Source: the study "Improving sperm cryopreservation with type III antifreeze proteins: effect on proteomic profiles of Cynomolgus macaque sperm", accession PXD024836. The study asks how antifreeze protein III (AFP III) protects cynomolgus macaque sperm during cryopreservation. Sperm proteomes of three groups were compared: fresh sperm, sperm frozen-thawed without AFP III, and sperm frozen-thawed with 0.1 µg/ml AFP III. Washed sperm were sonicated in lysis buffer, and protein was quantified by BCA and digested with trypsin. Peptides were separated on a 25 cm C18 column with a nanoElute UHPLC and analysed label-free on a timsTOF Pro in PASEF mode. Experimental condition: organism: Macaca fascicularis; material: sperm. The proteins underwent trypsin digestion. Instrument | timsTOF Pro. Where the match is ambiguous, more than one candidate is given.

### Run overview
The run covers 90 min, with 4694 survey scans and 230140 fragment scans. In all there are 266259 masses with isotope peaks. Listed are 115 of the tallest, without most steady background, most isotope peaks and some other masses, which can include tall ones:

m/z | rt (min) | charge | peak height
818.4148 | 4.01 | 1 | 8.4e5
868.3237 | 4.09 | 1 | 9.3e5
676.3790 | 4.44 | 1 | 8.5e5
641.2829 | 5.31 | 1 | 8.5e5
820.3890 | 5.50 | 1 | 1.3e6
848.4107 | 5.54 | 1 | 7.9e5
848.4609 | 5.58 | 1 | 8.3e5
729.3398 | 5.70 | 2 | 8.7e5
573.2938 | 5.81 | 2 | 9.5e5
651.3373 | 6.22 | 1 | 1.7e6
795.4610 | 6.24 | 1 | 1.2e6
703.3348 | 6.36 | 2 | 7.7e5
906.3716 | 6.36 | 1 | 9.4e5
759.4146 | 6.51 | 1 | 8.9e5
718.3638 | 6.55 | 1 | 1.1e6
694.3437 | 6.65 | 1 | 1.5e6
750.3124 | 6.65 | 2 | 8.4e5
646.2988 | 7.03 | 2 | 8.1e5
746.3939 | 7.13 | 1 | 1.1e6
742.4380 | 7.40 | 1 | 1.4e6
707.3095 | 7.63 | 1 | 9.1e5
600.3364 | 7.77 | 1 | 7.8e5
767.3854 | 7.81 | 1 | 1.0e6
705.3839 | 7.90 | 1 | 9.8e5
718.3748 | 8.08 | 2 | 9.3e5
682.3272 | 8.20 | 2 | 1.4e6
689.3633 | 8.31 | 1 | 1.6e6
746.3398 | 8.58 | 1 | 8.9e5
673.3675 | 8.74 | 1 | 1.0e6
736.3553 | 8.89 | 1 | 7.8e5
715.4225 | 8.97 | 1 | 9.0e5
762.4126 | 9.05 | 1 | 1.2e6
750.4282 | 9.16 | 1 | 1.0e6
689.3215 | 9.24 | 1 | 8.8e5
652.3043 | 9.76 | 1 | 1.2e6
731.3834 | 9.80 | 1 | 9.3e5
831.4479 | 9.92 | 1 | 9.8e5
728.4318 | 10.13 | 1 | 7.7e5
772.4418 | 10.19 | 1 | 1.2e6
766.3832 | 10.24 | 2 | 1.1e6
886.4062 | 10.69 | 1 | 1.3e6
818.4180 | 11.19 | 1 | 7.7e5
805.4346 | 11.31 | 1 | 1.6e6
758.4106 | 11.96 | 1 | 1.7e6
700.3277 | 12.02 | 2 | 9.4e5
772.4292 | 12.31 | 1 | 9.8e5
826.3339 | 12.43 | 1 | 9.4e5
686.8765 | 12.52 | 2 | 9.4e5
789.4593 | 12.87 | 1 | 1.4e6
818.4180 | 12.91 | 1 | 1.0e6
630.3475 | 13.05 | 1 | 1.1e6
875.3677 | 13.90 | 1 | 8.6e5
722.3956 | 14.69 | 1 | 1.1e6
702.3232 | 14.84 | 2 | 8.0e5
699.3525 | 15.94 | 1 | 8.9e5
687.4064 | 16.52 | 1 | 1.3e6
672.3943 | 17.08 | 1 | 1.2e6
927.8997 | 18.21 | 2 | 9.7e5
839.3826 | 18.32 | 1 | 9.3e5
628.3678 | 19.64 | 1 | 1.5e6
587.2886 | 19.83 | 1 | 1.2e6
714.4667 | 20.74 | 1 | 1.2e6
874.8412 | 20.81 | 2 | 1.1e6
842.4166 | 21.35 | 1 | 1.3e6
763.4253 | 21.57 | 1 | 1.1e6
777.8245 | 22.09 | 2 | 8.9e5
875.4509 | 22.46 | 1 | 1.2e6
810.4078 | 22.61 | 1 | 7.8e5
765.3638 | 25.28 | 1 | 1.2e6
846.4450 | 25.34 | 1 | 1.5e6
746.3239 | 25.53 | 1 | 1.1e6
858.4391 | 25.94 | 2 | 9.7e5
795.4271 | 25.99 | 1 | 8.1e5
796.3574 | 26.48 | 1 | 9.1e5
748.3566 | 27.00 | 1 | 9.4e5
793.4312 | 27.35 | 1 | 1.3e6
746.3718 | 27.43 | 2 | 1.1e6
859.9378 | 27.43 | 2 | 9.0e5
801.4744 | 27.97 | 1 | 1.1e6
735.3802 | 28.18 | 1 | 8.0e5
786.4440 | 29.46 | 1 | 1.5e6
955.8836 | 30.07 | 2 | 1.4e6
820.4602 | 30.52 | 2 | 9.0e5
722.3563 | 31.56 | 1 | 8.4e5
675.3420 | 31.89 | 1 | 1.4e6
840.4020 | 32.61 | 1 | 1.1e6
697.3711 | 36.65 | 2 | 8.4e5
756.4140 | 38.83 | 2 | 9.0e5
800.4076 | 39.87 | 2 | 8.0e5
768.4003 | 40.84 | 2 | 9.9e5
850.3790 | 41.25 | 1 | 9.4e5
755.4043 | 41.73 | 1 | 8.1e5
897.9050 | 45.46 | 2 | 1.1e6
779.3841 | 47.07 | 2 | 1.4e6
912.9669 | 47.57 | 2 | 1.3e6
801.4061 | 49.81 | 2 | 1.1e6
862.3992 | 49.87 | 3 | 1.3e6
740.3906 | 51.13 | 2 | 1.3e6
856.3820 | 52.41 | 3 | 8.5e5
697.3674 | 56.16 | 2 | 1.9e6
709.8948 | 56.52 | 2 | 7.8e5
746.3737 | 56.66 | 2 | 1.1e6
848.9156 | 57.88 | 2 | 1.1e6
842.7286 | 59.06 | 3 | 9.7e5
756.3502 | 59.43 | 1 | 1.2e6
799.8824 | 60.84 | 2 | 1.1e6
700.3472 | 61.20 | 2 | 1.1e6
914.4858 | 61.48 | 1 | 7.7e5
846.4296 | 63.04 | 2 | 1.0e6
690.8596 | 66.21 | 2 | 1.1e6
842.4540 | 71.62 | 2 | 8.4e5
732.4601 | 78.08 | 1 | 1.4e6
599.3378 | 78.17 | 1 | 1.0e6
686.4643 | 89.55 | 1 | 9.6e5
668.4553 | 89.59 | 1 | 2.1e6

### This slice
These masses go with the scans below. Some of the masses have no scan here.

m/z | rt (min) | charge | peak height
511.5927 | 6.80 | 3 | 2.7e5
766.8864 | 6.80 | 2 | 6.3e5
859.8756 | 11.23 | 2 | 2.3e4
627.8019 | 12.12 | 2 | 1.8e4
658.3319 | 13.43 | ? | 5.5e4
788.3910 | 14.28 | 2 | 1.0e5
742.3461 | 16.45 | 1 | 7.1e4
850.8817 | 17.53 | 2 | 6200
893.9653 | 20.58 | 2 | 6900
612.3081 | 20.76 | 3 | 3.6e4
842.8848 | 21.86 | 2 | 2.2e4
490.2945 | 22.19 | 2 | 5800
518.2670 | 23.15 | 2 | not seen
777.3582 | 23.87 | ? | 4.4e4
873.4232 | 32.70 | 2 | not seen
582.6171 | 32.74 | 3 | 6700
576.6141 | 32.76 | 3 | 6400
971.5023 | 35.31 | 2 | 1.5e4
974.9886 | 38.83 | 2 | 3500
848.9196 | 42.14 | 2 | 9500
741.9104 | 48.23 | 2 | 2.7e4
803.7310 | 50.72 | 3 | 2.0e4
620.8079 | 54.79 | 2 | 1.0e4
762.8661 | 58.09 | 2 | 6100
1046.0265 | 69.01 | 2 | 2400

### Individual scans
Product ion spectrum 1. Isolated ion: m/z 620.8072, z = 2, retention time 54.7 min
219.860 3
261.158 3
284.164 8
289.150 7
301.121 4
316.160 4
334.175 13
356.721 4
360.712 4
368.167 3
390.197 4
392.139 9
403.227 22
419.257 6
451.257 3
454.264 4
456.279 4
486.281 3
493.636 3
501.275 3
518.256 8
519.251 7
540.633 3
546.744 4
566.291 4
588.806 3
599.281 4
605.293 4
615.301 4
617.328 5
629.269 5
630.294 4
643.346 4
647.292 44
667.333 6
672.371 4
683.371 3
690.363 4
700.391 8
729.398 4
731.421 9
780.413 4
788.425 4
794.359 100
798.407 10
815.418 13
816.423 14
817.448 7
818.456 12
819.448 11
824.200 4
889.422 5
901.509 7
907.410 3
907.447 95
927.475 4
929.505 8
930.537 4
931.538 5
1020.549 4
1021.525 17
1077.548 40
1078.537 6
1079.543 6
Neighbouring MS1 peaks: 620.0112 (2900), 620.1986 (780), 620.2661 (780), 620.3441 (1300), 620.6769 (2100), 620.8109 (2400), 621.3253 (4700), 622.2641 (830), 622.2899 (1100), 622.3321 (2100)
Best hit: YGILFEDLDR, 99%
Fragment annotation:
y3	403.227
y4	518.256
y5	647.292
y6	794.359
y7	907.447
y8	1020.549
y9	1077.548
b3	334.175
y7-H2O	889.422
b3-H2O	316.160
internal LF	261.158
internal LFE	390.197

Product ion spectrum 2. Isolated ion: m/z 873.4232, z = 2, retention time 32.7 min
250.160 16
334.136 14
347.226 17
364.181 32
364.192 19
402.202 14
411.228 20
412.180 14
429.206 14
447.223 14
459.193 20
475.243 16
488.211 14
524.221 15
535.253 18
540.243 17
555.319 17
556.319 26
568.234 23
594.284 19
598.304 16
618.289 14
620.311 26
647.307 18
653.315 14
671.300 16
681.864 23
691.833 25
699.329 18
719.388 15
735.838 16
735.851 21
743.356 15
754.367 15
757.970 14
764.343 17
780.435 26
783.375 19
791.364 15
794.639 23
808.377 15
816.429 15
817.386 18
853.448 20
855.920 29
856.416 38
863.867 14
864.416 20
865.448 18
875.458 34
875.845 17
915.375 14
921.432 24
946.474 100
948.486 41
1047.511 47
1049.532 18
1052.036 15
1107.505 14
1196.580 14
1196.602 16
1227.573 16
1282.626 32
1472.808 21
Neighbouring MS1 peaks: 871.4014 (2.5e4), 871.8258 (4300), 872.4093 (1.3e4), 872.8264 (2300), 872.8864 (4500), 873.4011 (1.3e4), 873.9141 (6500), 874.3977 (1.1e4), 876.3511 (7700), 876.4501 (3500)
Best hit: IYSTSFTPMYHAVTK, 90%
Fragment annotation:
y3	347.226
y5	555.319
y8	946.474
y9	1047.511
y12^2	691.833
b3	364.181
b6	699.329
y14-NH3^2	808.377
b4-H2O	447.223
b14-H2O^2	791.364
prec-H2O^2	864.416

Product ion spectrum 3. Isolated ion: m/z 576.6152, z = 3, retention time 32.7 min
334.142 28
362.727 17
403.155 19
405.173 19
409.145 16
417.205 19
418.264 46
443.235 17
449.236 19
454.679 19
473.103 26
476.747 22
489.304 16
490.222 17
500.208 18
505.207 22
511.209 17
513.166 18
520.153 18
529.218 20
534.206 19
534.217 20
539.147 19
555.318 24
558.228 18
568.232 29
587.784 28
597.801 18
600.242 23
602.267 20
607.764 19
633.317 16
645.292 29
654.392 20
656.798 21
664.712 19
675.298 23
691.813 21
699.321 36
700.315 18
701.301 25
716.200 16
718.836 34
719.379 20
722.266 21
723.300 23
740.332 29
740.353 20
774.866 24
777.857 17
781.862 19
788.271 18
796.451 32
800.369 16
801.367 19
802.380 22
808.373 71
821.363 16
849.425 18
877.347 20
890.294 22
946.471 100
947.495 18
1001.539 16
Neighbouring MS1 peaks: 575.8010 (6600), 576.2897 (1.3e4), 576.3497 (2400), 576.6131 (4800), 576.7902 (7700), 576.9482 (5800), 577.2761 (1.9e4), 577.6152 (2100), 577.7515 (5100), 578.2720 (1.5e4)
Best hit: IYST[Dehydrated]SFTPMYHAVTK, 15% / IYSTS[Dehydrated]FTPMYHAVTK, 10% / IYS[Dehydrated]TSFTPMYHAVTK, 10%
Same sequence; the site is what is uncertain.
Fragment annotation under the best match:
y4	418.264
y5	555.318
y7	849.425
y8	946.471
y10^2	597.801

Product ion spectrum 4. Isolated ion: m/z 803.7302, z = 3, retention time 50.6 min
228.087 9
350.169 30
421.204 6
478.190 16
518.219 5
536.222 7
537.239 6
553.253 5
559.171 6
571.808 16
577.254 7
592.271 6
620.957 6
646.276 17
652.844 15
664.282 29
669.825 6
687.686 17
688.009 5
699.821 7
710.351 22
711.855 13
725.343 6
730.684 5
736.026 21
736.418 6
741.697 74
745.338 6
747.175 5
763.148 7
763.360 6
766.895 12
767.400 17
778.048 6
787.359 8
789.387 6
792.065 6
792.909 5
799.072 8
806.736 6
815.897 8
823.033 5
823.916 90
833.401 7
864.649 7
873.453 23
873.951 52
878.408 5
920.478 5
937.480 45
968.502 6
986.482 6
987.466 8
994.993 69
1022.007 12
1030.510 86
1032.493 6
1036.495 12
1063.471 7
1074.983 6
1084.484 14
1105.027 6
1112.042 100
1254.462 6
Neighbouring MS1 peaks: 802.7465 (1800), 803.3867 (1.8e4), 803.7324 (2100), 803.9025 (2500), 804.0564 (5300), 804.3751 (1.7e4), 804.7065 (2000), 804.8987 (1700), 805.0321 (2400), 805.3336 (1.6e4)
Best hit: SVYADQVNIDYLMNRPQNLR, 90%
Fragment annotation:
y10^2	652.844
y11^2	710.351
y12^2	766.895
y13^2	823.916
y14^2	873.453
y15^2	937.480
y16^2	994.993
y17^2	1030.510
y18^2	1112.042
y18^3	741.697
b3	350.169
b4	421.204
b6	664.282
b7	763.360
y16-NH3^2	986.482
y17-NH3^2	1022.007
b5-H2O	518.219
b6-H2O	646.276
b7-H2O	745.338
internal YADQ	478.190
y12^2 isotope	767.400

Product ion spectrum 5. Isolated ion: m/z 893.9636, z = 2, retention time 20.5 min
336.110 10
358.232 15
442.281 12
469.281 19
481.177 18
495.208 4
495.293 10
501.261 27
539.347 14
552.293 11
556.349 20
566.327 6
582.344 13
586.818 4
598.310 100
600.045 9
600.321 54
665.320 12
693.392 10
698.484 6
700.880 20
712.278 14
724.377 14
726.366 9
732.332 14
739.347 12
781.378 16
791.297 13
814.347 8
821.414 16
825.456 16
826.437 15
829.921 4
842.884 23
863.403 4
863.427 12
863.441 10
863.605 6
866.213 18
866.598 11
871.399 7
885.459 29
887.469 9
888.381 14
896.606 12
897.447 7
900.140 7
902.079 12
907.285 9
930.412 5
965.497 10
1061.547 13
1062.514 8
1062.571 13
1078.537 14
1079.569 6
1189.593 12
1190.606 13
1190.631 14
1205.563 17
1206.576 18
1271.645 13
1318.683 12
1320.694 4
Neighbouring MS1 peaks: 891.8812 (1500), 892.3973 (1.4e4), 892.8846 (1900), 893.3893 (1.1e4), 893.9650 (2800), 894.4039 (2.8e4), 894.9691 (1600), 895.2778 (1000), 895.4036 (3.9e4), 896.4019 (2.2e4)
Best hit: LLNQLQDVHQPPQEK, 90%
Fragment annotation:
y4	501.261
y5	598.310
y6	726.366
y7	863.441
y11	1318.683
b4	469.281
b7	825.456
b6-NH3	693.392
b10-NH3^2	586.818
prec-NH3^2	885.459

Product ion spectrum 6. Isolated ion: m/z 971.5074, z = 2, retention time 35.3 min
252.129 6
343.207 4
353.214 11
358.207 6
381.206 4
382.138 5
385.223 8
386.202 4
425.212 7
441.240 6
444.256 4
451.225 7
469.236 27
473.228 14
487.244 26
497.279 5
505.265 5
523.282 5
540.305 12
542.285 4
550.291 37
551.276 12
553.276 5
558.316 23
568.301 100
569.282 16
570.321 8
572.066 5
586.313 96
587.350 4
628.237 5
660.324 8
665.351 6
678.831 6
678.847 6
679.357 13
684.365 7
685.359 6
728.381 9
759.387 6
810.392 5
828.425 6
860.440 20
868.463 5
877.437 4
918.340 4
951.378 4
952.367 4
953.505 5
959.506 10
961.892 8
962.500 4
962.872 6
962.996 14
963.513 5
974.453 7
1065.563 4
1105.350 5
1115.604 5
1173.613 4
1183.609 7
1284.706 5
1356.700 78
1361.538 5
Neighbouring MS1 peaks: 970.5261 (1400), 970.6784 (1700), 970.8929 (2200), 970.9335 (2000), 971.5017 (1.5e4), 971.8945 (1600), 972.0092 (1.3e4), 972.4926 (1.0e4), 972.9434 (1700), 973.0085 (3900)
Best hit: GLNTTVPSGGVVTVESTPAR, 99%
Fragment annotation:
y3	343.207
y4	444.256
y6	660.324
y7	759.387
y8	860.440
y9	959.506
y11	1115.604
y11^2	558.316
y14	1356.700
y14^2	678.847
y15^2	728.381
b4	386.202
b5	487.244
b6	586.313
b13	1183.609
y18-H2O^2	877.437
b5-H2O	469.236
b6-H2O	568.301
b6-NH3	569.282
b7-H2O	665.351
b9-NH3	810.392
b12-NH3	1065.563
a4	358.207
prec-H2O^2	962.500
prec-NH3^2	962.996

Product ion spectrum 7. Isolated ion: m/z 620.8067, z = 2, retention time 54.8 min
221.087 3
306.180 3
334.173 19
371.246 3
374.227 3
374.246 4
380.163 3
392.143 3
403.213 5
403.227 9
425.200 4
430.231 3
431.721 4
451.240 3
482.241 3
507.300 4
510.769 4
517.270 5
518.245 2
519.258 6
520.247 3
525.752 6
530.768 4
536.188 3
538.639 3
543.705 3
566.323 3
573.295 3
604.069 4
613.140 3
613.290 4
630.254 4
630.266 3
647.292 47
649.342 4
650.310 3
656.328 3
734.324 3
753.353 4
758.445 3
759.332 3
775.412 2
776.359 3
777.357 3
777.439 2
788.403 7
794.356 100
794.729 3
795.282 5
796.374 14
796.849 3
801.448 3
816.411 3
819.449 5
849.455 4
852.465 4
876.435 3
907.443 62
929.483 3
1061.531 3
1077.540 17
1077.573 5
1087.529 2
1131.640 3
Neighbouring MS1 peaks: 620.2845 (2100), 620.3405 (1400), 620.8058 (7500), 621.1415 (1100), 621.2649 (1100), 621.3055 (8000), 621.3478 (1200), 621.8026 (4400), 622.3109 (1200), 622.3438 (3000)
The same precursor as scan 1 and at about the same time. Shared peaks include that scan's b3, y3, y4, y5, y6, y7 and y9.
Best hit: YGILFEDLDR, 99%
Fragment annotation:
y3	403.227
y4	518.245
y5	647.292
y6	794.356
y7	907.443
y8^2	510.769
y9	1077.540
b2	221.087
b3	334.173
y5-NH3	630.266
y6-H2O	776.359
y9-NH3^2	530.768
a3	306.180
internal FED	392.143

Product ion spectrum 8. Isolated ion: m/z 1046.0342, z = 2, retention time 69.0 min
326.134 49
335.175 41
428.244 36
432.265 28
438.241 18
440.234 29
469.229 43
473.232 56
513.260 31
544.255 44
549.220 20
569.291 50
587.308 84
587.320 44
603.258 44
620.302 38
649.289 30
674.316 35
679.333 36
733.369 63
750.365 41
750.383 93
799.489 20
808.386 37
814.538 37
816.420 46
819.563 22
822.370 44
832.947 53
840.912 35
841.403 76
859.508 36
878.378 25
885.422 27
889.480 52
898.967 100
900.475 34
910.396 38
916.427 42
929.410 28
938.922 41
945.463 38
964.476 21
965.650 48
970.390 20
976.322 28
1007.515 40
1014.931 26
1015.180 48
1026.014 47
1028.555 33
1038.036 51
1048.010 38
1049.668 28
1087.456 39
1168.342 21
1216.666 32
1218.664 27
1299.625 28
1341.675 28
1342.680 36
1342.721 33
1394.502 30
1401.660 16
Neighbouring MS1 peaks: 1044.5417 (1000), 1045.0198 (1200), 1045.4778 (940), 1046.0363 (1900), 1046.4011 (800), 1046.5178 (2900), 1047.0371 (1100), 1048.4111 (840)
Best hit: FPITQYPVSLEIINEDGR, 60%
Fragment annotation:
y7	816.420
y8	945.463
b5	587.320
b6	750.383

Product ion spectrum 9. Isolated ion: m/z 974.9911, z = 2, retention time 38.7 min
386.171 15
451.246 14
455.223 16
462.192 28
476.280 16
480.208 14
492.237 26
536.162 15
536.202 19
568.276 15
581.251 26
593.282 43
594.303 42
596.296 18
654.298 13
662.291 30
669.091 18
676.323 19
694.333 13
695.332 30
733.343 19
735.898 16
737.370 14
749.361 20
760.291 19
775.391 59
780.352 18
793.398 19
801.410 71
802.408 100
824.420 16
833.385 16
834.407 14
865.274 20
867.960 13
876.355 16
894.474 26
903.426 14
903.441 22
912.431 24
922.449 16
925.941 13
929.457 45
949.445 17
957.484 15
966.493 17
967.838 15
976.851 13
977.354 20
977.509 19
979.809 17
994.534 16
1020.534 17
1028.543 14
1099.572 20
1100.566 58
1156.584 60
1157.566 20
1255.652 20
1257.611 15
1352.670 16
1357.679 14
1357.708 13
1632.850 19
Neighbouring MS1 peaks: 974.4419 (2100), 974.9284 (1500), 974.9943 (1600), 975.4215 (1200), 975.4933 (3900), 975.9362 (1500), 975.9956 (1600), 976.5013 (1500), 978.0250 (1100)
Best hit: NTTYITVGAVQPNDITNK, 99%
Fragment annotation:
y7	801.410
y8	929.457
y9	1028.543
y10	1099.572
y11	1156.584
y12	1255.652
y15	1632.850
b4	480.208
b5	593.282
b6	694.333
b7	793.398
b10	1020.534
y8-NH3	912.431
b4-H2O	462.192
b6-H2O	676.323
b7-H2O	775.391
b8-NH3	833.385
b9-H2O	903.441
prec-NH3^2	966.493

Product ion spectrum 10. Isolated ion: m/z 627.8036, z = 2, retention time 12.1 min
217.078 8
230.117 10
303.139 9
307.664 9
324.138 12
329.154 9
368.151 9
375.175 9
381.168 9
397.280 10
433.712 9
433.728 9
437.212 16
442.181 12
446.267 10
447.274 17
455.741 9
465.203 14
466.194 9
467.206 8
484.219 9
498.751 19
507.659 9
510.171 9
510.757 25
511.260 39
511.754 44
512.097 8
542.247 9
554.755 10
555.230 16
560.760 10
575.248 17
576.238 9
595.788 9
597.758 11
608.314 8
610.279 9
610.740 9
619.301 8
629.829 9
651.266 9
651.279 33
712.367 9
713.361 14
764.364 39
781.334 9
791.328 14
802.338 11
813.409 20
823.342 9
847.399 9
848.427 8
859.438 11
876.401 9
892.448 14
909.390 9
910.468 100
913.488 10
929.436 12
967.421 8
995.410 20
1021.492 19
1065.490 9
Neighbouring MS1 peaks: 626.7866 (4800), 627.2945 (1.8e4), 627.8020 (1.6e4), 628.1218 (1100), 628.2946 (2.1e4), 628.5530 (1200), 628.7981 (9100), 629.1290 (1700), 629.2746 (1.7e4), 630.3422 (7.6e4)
Best hit: TDQPTEHWIK, 98%
Fragment annotation:
y3	446.267
y5	712.367
y6	813.409
y7	910.468
y7^2	455.741
b2	217.078
b4	442.181
b8	995.410
b9^2	554.755
y7-H2O	892.448
y8-NH3	1021.492
y8-H2O^2	510.757
y8-NH3^2	511.260
b7-H2O	791.328
a8	967.421
prec-NH3^2	619.301
internal TEH	368.151
internal PTEH	465.203
internal PTEHW	651.279
internal PTEHWI	764.364

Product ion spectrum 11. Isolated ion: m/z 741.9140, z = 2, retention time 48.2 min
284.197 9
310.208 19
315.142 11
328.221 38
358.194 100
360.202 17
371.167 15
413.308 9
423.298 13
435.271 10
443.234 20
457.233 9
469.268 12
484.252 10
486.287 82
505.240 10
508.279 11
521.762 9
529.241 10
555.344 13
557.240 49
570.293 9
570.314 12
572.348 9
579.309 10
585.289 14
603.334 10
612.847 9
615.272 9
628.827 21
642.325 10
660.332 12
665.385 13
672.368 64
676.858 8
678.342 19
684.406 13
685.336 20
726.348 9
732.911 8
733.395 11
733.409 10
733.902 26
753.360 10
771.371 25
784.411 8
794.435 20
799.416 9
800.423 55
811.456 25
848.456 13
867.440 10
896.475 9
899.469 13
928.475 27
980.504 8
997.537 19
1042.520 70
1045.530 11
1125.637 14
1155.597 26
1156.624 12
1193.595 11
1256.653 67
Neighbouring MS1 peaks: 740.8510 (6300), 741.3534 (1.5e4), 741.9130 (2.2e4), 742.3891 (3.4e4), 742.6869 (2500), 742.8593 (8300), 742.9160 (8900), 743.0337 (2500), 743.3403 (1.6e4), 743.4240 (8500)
Best hit: LITINQQWKPIE, 99%
Fragment annotation:
y3	358.194
y4	486.287
y5	672.368
y6	800.423
y7	928.475
y8	1042.520
y8^2	521.762
y9	1155.597
y10	1256.653
y10^2	628.827
b3	328.221
b5	555.344
b7	811.456
b8	997.537
b9	1125.637
y4-NH3	469.268
y11-NH3^2	676.858
b3-H2O	310.208
b4-H2O	423.298
b6-H2O	665.385
b7-NH3	794.435
b8-NH3	980.504
b10-NH3^2	603.334
prec-H2O^2	732.911
prec-NH3^2	733.409
internal QW	315.142
internal NQQ	371.167
internal QWK	443.234
internal TINQ	457.233
internal NQQW	557.240

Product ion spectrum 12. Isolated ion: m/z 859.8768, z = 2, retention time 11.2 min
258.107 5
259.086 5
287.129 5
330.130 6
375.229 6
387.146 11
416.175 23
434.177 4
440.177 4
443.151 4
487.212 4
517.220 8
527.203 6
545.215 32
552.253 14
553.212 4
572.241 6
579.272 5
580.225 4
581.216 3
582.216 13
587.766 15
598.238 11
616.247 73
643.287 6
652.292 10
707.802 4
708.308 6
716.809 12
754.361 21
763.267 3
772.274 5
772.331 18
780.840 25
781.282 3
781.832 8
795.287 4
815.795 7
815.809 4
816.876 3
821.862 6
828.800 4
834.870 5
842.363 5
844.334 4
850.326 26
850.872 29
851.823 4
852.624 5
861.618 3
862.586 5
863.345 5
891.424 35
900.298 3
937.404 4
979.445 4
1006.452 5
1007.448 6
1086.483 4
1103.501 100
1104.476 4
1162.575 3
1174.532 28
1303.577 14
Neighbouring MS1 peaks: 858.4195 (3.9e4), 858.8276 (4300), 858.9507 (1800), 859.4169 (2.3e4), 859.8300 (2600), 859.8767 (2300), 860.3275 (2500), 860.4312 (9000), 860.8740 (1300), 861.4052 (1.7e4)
Best hit: SAQEEAPDHSYESLR, 99%
Fragment annotation:
y3	375.229
y6	754.361
y7	891.424
y8	1006.452
y9	1103.501
y9^2	552.253
y10	1174.532
y10^2	587.766
y11	1303.577
y11^2	652.292
y12^2	716.809
y13^2	780.840
b3	287.129
b4	416.175
b5	545.215
b6	616.247
y9-NH3	1086.483
y11-H2O^2	643.287
y12-H2O^2	707.802
y12-NH3^2	708.308
y13-NH3^2	772.331
b5-H2O	527.203
b6-H2O	598.238
a5	517.220
prec-H2O^2	850.872
internal QE	258.107
internal QEE	387.146

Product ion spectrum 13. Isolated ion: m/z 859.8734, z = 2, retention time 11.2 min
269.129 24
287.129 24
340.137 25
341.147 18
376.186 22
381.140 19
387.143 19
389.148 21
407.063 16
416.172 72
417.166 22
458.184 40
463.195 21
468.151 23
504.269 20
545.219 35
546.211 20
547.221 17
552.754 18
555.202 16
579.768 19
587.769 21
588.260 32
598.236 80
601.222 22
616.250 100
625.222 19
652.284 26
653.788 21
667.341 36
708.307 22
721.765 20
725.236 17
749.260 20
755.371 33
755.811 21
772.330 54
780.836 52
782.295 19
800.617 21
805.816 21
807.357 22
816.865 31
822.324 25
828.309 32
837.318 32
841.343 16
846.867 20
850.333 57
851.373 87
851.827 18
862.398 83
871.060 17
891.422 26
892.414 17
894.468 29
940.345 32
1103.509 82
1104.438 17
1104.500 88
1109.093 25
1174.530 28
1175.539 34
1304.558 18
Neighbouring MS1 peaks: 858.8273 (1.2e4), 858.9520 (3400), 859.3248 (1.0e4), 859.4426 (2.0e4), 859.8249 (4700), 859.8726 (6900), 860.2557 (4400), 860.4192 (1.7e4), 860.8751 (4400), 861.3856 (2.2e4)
Same precursor as scan 12 and at about the same time. Recurring here: scan 12's b5, b6, y7, y9, y10, y10^2, y11^2 and y13^2.
Best hit: SAQEEAPDHSYESLR, 99%
Fragment annotation:
y4	504.269
y5	667.341
y7	891.422
y9	1103.509
y10	1174.530
y10^2	587.769
y11^2	652.284
y13^2	780.836
b3	287.129
b4	416.172
b5	545.219
b6	616.250
y12-NH3^2	708.307
y13-NH3^2	772.330
y14-H2O^2	807.357
b3-H2O	269.129
b6-H2O	598.236
prec-NH3^2	851.373
internal QEE	387.143
internal AQEE	458.184
y10 isotope	1175.539

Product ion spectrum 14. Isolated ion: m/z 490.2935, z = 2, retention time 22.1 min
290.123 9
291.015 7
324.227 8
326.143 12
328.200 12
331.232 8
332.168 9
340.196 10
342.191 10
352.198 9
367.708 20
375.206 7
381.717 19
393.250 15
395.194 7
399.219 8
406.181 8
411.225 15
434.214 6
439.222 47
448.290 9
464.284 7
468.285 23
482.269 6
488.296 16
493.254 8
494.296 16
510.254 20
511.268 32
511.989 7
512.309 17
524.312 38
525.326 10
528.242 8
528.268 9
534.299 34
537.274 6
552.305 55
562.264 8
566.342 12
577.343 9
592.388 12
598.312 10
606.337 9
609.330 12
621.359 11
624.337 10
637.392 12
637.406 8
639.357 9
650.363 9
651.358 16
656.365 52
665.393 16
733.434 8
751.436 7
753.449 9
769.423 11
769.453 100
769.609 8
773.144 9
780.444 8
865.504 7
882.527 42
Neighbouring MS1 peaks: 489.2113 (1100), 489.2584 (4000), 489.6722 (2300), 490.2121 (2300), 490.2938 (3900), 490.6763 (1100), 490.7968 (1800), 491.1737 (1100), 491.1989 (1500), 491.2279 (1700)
Best hit: PIISTHLAK, 95%
Fragment annotation:
y3	331.232
y4	468.285
y6	656.365
y7	769.453
y8	882.527
b3	324.227
b5	512.309
y5-NH3	552.305
y6-NH3	639.357
y7-H2O	751.436
y8-NH3	865.504
b4-H2O	393.250
b5-H2O	494.296
internal STH	326.143
internal THL	352.198

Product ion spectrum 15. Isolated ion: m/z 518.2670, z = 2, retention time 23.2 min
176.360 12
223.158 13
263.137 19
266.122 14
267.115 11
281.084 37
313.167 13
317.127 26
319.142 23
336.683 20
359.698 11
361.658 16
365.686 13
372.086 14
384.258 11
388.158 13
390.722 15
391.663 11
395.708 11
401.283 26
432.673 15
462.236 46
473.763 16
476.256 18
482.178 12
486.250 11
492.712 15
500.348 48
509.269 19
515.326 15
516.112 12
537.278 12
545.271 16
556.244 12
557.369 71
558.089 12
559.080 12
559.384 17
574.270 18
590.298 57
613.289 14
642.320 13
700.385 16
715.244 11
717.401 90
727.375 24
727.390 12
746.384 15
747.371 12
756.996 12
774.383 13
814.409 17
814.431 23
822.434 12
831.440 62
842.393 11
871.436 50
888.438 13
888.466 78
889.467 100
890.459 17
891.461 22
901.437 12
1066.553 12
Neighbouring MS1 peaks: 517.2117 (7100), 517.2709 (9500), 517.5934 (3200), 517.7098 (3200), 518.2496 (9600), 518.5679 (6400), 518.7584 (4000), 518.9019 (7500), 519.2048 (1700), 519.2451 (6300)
Best hit: FGNC[Carbamidomethyl]GVILR, 99%
Fragment annotation:
y3	401.283
y4	500.348
y5	557.369
y6	717.401
y7	831.440
y8	888.466
b3	319.142
y3-NH3	384.258
y6-NH3	700.385
y7-NH3	814.431
y8-NH3	871.436
prec-H2O^2	509.269
internal C[Carbamidomethyl]GV	317.127

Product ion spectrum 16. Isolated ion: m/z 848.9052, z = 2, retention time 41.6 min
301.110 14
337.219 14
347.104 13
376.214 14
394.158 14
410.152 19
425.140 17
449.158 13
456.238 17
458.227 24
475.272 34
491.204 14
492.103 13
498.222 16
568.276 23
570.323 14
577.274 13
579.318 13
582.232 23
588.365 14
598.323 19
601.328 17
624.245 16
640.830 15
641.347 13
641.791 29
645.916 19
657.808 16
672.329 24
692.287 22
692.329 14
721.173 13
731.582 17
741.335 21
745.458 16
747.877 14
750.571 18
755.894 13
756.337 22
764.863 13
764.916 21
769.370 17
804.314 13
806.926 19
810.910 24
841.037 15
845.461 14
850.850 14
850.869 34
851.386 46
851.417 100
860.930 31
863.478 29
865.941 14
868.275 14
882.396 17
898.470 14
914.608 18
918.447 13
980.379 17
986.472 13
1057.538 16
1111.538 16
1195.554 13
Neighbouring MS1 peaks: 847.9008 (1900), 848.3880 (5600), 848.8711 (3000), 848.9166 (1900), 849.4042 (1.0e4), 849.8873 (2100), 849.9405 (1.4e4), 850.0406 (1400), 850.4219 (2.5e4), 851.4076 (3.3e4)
Best hit: SQPGGAAAAGAEQPLSER, 60%
Fragment annotation:
y5	601.328
y9	986.472
y10	1057.538
b6	498.222
y11-NH3	1111.538

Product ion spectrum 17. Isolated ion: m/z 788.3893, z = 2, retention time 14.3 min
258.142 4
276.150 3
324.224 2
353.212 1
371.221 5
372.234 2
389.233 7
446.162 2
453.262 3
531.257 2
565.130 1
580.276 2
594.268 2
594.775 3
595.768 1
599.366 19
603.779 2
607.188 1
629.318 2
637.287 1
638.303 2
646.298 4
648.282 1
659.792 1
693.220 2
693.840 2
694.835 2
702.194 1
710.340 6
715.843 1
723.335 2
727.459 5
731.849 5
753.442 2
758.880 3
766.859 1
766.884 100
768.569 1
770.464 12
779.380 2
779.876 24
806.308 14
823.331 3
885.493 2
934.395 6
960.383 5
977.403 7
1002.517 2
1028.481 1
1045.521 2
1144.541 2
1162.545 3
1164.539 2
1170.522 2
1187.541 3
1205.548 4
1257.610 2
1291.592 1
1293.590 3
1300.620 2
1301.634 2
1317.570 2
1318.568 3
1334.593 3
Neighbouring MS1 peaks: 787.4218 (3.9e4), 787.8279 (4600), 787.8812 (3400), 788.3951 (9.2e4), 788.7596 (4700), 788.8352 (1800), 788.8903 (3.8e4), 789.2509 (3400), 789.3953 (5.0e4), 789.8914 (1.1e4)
Best hit: LKEC[Carbamidomethyl]C[Carbamidomethyl]DK[Carbamyl]PLLEK, 90%
Fragment annotation:
y2	276.150
y3	389.233
y5	599.366
y6	770.464
y7	885.493
y8	1045.521
y9	1205.548
y10	1334.593
y11^2	731.849
b3	371.221
b4	531.257
b6	806.308
b7	977.403
b9	1187.541
b9^2	594.268
b10	1300.620
y2-H2O	258.142
y6-NH3	753.442
y8-NH3	1028.481
y9-NH3^2	594.775
y10-NH3	1317.570
y11-NH3^2	723.335
b3-H2O	353.212
b7-NH3	960.383
b9-NH3	1170.522
prec-H2O^2	779.380
prec-NH3^2	779.876
internal PLL	324.224
internal PLLE	453.262
internal EC[Carbamidomethyl]C[Carbamidomethyl]D	565.130
internal C[Carbamidomethyl]C[Carbamidomethyl]DK[Carbamyl]	607.188
b10 isotope	1301.634

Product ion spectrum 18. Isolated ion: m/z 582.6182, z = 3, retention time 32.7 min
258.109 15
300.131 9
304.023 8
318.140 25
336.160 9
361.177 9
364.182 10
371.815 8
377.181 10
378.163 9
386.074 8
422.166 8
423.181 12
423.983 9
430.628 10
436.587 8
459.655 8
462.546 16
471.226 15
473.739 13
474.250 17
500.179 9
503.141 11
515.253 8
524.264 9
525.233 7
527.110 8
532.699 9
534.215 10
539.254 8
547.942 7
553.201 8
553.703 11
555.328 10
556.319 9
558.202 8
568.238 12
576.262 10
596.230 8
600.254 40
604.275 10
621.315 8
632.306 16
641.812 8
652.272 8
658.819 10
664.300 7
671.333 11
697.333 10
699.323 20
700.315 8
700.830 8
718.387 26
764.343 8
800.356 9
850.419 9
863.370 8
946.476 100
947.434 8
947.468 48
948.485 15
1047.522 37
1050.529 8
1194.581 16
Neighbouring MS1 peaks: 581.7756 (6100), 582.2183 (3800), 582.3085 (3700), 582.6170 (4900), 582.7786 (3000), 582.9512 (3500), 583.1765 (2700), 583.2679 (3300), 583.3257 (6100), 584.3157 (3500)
The same neutral mass as scan 2, in a different charge state and at about the same time. Shared peaks include that scan's b3, b6, y5, y8 and y9.
Best hit: IYSTSFTPMYHAVTK, 99%
Fragment annotation:
y5	555.328
y6	718.387
y8	946.476
y8^2	473.739
y9	1047.522
y9^2	524.264
y10	1194.581
b3	364.182
b6	699.323
b12^2	700.315
y9-H2O^2	515.253
y11-H2O^2	632.306
a6	671.333
internal STSF	423.181
internal PMYHA	600.254

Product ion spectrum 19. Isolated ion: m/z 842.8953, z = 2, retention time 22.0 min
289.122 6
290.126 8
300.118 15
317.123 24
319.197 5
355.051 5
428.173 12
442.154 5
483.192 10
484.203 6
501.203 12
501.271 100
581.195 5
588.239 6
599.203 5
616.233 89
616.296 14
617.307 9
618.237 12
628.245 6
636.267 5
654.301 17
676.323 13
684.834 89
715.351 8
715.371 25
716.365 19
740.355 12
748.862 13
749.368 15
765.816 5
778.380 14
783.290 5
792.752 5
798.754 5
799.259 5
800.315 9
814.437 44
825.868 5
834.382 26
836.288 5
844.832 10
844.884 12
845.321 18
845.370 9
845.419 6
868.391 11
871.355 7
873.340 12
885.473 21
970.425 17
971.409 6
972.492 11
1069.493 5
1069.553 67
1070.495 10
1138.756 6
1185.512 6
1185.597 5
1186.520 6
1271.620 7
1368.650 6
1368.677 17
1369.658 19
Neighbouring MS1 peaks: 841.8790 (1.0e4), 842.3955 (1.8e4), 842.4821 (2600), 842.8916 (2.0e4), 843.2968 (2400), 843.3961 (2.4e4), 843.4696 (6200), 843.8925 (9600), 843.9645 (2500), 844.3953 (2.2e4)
Best hit: MGQPSDPSAVVDPQTR, 99%
Fragment annotation:
y4	501.271
y5	616.296
y6	715.371
y7	814.437
y8	885.473
y9	972.492
y10	1069.553
y12	1271.620
y13	1368.677
y13^2	684.834
y14^2	748.862
b3	317.123
b5	501.203
b6	616.233
b8	800.315
b9	871.355
b10	970.425
b11	1069.493
y13-NH3^2	676.323
y14-NH3^2	740.355
b5-H2O	483.192
b6-NH3	599.203
b8-NH3	783.290
a6	588.239
prec-NH3^2	834.382
internal PSD	300.118
internal QPSD	428.173
internal PSDPS	484.203
y14^2 isotope	749.368

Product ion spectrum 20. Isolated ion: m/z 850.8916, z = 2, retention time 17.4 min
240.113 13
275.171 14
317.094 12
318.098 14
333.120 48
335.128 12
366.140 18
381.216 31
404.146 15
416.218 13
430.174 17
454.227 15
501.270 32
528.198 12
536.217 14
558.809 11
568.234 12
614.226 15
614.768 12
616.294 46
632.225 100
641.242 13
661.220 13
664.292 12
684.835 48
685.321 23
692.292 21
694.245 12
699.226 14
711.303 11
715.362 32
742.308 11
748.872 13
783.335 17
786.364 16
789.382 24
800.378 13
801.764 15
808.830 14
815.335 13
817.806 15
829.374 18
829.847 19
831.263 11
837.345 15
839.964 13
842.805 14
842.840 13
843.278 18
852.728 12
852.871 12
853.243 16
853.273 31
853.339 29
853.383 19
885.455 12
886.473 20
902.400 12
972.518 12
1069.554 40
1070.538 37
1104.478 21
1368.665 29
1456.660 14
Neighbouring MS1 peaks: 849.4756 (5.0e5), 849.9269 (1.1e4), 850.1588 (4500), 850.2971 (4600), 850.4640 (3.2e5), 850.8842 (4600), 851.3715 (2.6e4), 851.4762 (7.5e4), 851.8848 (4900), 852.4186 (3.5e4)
Against scan 19, this peptide measures about 15.99 Da heavier. Recurring here: that scan's y4, y5, y6, y8, y10, y13, y13^2 and y14^2. Shifted by that mass: scan 19's b3 to 333.120, b6 to 632.225.
Best hit: M[Oxidation]GQPSDPSAVVDPQTR, 99%
Fragment annotation:
y4	501.270
y5	616.294
y6	715.362
y8	885.455
y9	972.518
y10	1069.554
y13	1368.665
y13^2	684.835
y14^2	748.872
b3	333.120
b4	430.174
b6	632.225
b6-CH4SO	568.234
b6-H2O	614.226

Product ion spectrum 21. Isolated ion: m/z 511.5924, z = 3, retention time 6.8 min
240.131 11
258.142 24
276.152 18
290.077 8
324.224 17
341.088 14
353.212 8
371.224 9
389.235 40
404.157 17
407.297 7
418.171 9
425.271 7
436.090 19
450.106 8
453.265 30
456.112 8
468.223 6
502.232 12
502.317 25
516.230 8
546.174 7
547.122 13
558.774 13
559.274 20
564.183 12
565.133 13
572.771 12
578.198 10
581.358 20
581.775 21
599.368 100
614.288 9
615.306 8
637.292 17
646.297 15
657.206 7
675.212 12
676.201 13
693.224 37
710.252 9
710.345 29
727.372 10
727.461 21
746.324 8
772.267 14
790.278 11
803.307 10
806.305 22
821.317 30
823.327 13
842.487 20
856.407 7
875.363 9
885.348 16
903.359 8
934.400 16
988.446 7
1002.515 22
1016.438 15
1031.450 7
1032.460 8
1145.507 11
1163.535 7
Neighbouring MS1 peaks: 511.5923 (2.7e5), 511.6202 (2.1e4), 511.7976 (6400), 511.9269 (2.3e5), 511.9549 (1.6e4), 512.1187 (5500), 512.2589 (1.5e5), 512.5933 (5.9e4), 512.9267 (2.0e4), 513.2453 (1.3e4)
Against scan 17, this peptide measures about 43.01 Da lighter. Recurring here: that scan's b3, b6, y2, y3 and y5. Moved by the same mass, divided by the ion's charge: scan 17's b7 to 934.400, b9^2 to 572.771, y6 to 727.461, y7 to 842.487, y8 to 1002.515.
Best hit: LKEC[Carbamidomethyl]C[Carbamidomethyl]DKPLLEK, 99%
Fragment annotation:
y2	276.152
y3	389.235
y4	502.317
y5	599.368
y6	727.461
y7	842.487
y8	1002.515
y9^2	581.775
y10^2	646.297
y11^2	710.345
b3	371.224
b6	806.305
b7	934.400
b8	1031.450
b8^2	516.230
b9^2	572.771
y2-H2O	258.142
y5-H2O	581.358
y9-NH3	1145.507
y10-H2O^2	637.292
b3-H2O	353.212
internal EC[Carbamidomethyl]	290.077
internal PLL	324.224
internal C[Carbamidomethyl]DK	404.157
internal KEC[Carbamidomethyl]	418.171
internal C[Carbamidomethyl]C[Carbamidomethyl]D	436.090
internal EC[Carbamidomethyl]C[Carbamidomethyl]	450.106
internal PLLE	453.265
internal C[Carbamidomethyl]C[Carbamidomethyl]DK	564.183
internal EC[Carbamidomethyl]C[Carbamidomethyl]D	565.133
internal KEC[Carbamidomethyl]C[Carbamidomethyl]	578.198
b8 isotope	1032.460

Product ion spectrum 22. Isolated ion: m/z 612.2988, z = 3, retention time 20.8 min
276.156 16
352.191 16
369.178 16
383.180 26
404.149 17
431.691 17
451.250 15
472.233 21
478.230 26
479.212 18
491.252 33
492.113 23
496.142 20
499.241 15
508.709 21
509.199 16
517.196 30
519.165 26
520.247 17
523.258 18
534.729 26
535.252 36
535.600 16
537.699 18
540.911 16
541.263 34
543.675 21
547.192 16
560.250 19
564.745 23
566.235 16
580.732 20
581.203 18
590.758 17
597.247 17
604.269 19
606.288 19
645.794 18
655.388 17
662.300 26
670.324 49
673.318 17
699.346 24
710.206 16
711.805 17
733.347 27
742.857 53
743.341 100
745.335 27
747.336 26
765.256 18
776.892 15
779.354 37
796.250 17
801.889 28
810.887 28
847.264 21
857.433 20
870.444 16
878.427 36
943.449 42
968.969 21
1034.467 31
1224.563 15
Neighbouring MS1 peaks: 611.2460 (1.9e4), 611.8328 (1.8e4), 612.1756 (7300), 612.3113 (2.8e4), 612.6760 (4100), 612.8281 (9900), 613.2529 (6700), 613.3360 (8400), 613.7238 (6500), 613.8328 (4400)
Best hit: TIHSGPEGLSIHDGTWK, 90%
Fragment annotation:
y4	491.252
y5	606.288
y6	743.341
y8	943.449
y8^2	472.233
y12^2	670.324
y15^2	810.887
b3	352.191
b8	779.354
y11-H2O	1224.563
y14-H2O^2	733.347
y15-H2O^2	801.889
b5-H2O	478.230
b15-H2O^2	742.857

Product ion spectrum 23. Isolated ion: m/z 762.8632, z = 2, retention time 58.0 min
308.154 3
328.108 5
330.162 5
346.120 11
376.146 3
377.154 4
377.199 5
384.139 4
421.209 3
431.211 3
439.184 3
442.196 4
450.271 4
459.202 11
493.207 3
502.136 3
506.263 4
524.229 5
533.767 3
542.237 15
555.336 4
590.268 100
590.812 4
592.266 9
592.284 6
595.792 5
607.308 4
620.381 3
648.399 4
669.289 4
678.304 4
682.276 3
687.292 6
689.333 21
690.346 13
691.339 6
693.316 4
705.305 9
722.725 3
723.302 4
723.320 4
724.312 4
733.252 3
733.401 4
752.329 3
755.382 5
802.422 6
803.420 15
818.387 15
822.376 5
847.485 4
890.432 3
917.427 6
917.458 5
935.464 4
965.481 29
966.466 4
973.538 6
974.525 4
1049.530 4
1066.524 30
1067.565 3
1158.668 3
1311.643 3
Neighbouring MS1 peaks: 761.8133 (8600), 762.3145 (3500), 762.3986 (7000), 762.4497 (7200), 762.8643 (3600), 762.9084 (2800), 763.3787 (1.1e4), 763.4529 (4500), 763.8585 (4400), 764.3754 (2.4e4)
Best hit: ESEITYLVPWC[Carbamidomethyl]K, 99%
Fragment annotation:
y3	493.207
y4	590.268
y5	689.333
y6	802.422
y7	965.481
y8	1066.524
y8^2	533.767
b3	346.120
b4	459.202
b6	723.320
b8	935.464
b3-H2O	328.108
b5-H2O	542.237
b6-H2O	705.305
b7-H2O	818.387
b8-H2O	917.458
a4	431.211
internal SEI	330.162

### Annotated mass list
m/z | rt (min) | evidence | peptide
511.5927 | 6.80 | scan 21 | LKEC[Carbamidomethyl]C[Carbamidomethyl]DKPLLEK
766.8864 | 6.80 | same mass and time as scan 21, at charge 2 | LKEC[Carbamidomethyl]C[Carbamidomethyl]DKPLLEK
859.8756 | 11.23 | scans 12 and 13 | SAQEEAPDHSYESLR
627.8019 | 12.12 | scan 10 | TDQPTEHWIK
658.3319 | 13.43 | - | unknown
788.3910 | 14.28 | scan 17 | LKEC[Carbamidomethyl]C[Carbamidomethyl]DK[Carbamyl]PLLEK
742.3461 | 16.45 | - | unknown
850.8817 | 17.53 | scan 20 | M[Oxidation]GQPSDPSAVVDPQTR
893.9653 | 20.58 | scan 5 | LLNQLQDVHQPPQEK
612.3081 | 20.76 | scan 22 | TIHSGPEGLSIHDGTWK
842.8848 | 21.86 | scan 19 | MGQPSDPSAVVDPQTR
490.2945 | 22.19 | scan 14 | PIISTHLAK
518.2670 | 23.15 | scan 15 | FGNC[Carbamidomethyl]GVILR
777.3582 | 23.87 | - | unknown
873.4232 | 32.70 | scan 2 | IYSTSFTPMYHAVTK
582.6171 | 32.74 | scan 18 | IYSTSFTPMYHAVTK
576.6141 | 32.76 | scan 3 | IYST[Dehydrated]SFTPMYHAVTK (only a guess)
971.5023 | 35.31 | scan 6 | GLNTTVPSGGVVTVESTPAR
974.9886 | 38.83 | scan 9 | NTTYITVGAVQPNDITNK
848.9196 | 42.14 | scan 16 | SQPGGAAAAGAEQPLSER (uncertain)
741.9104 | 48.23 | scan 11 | LITINQQWKPIE
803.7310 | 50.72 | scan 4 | SVYADQVNIDYLMNRPQNLR
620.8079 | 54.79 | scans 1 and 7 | YGILFEDLDR
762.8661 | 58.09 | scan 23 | ESEITYLVPWC[Carbamidomethyl]K
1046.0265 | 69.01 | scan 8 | FPITQYPVSLEIINEDGR (uncertain)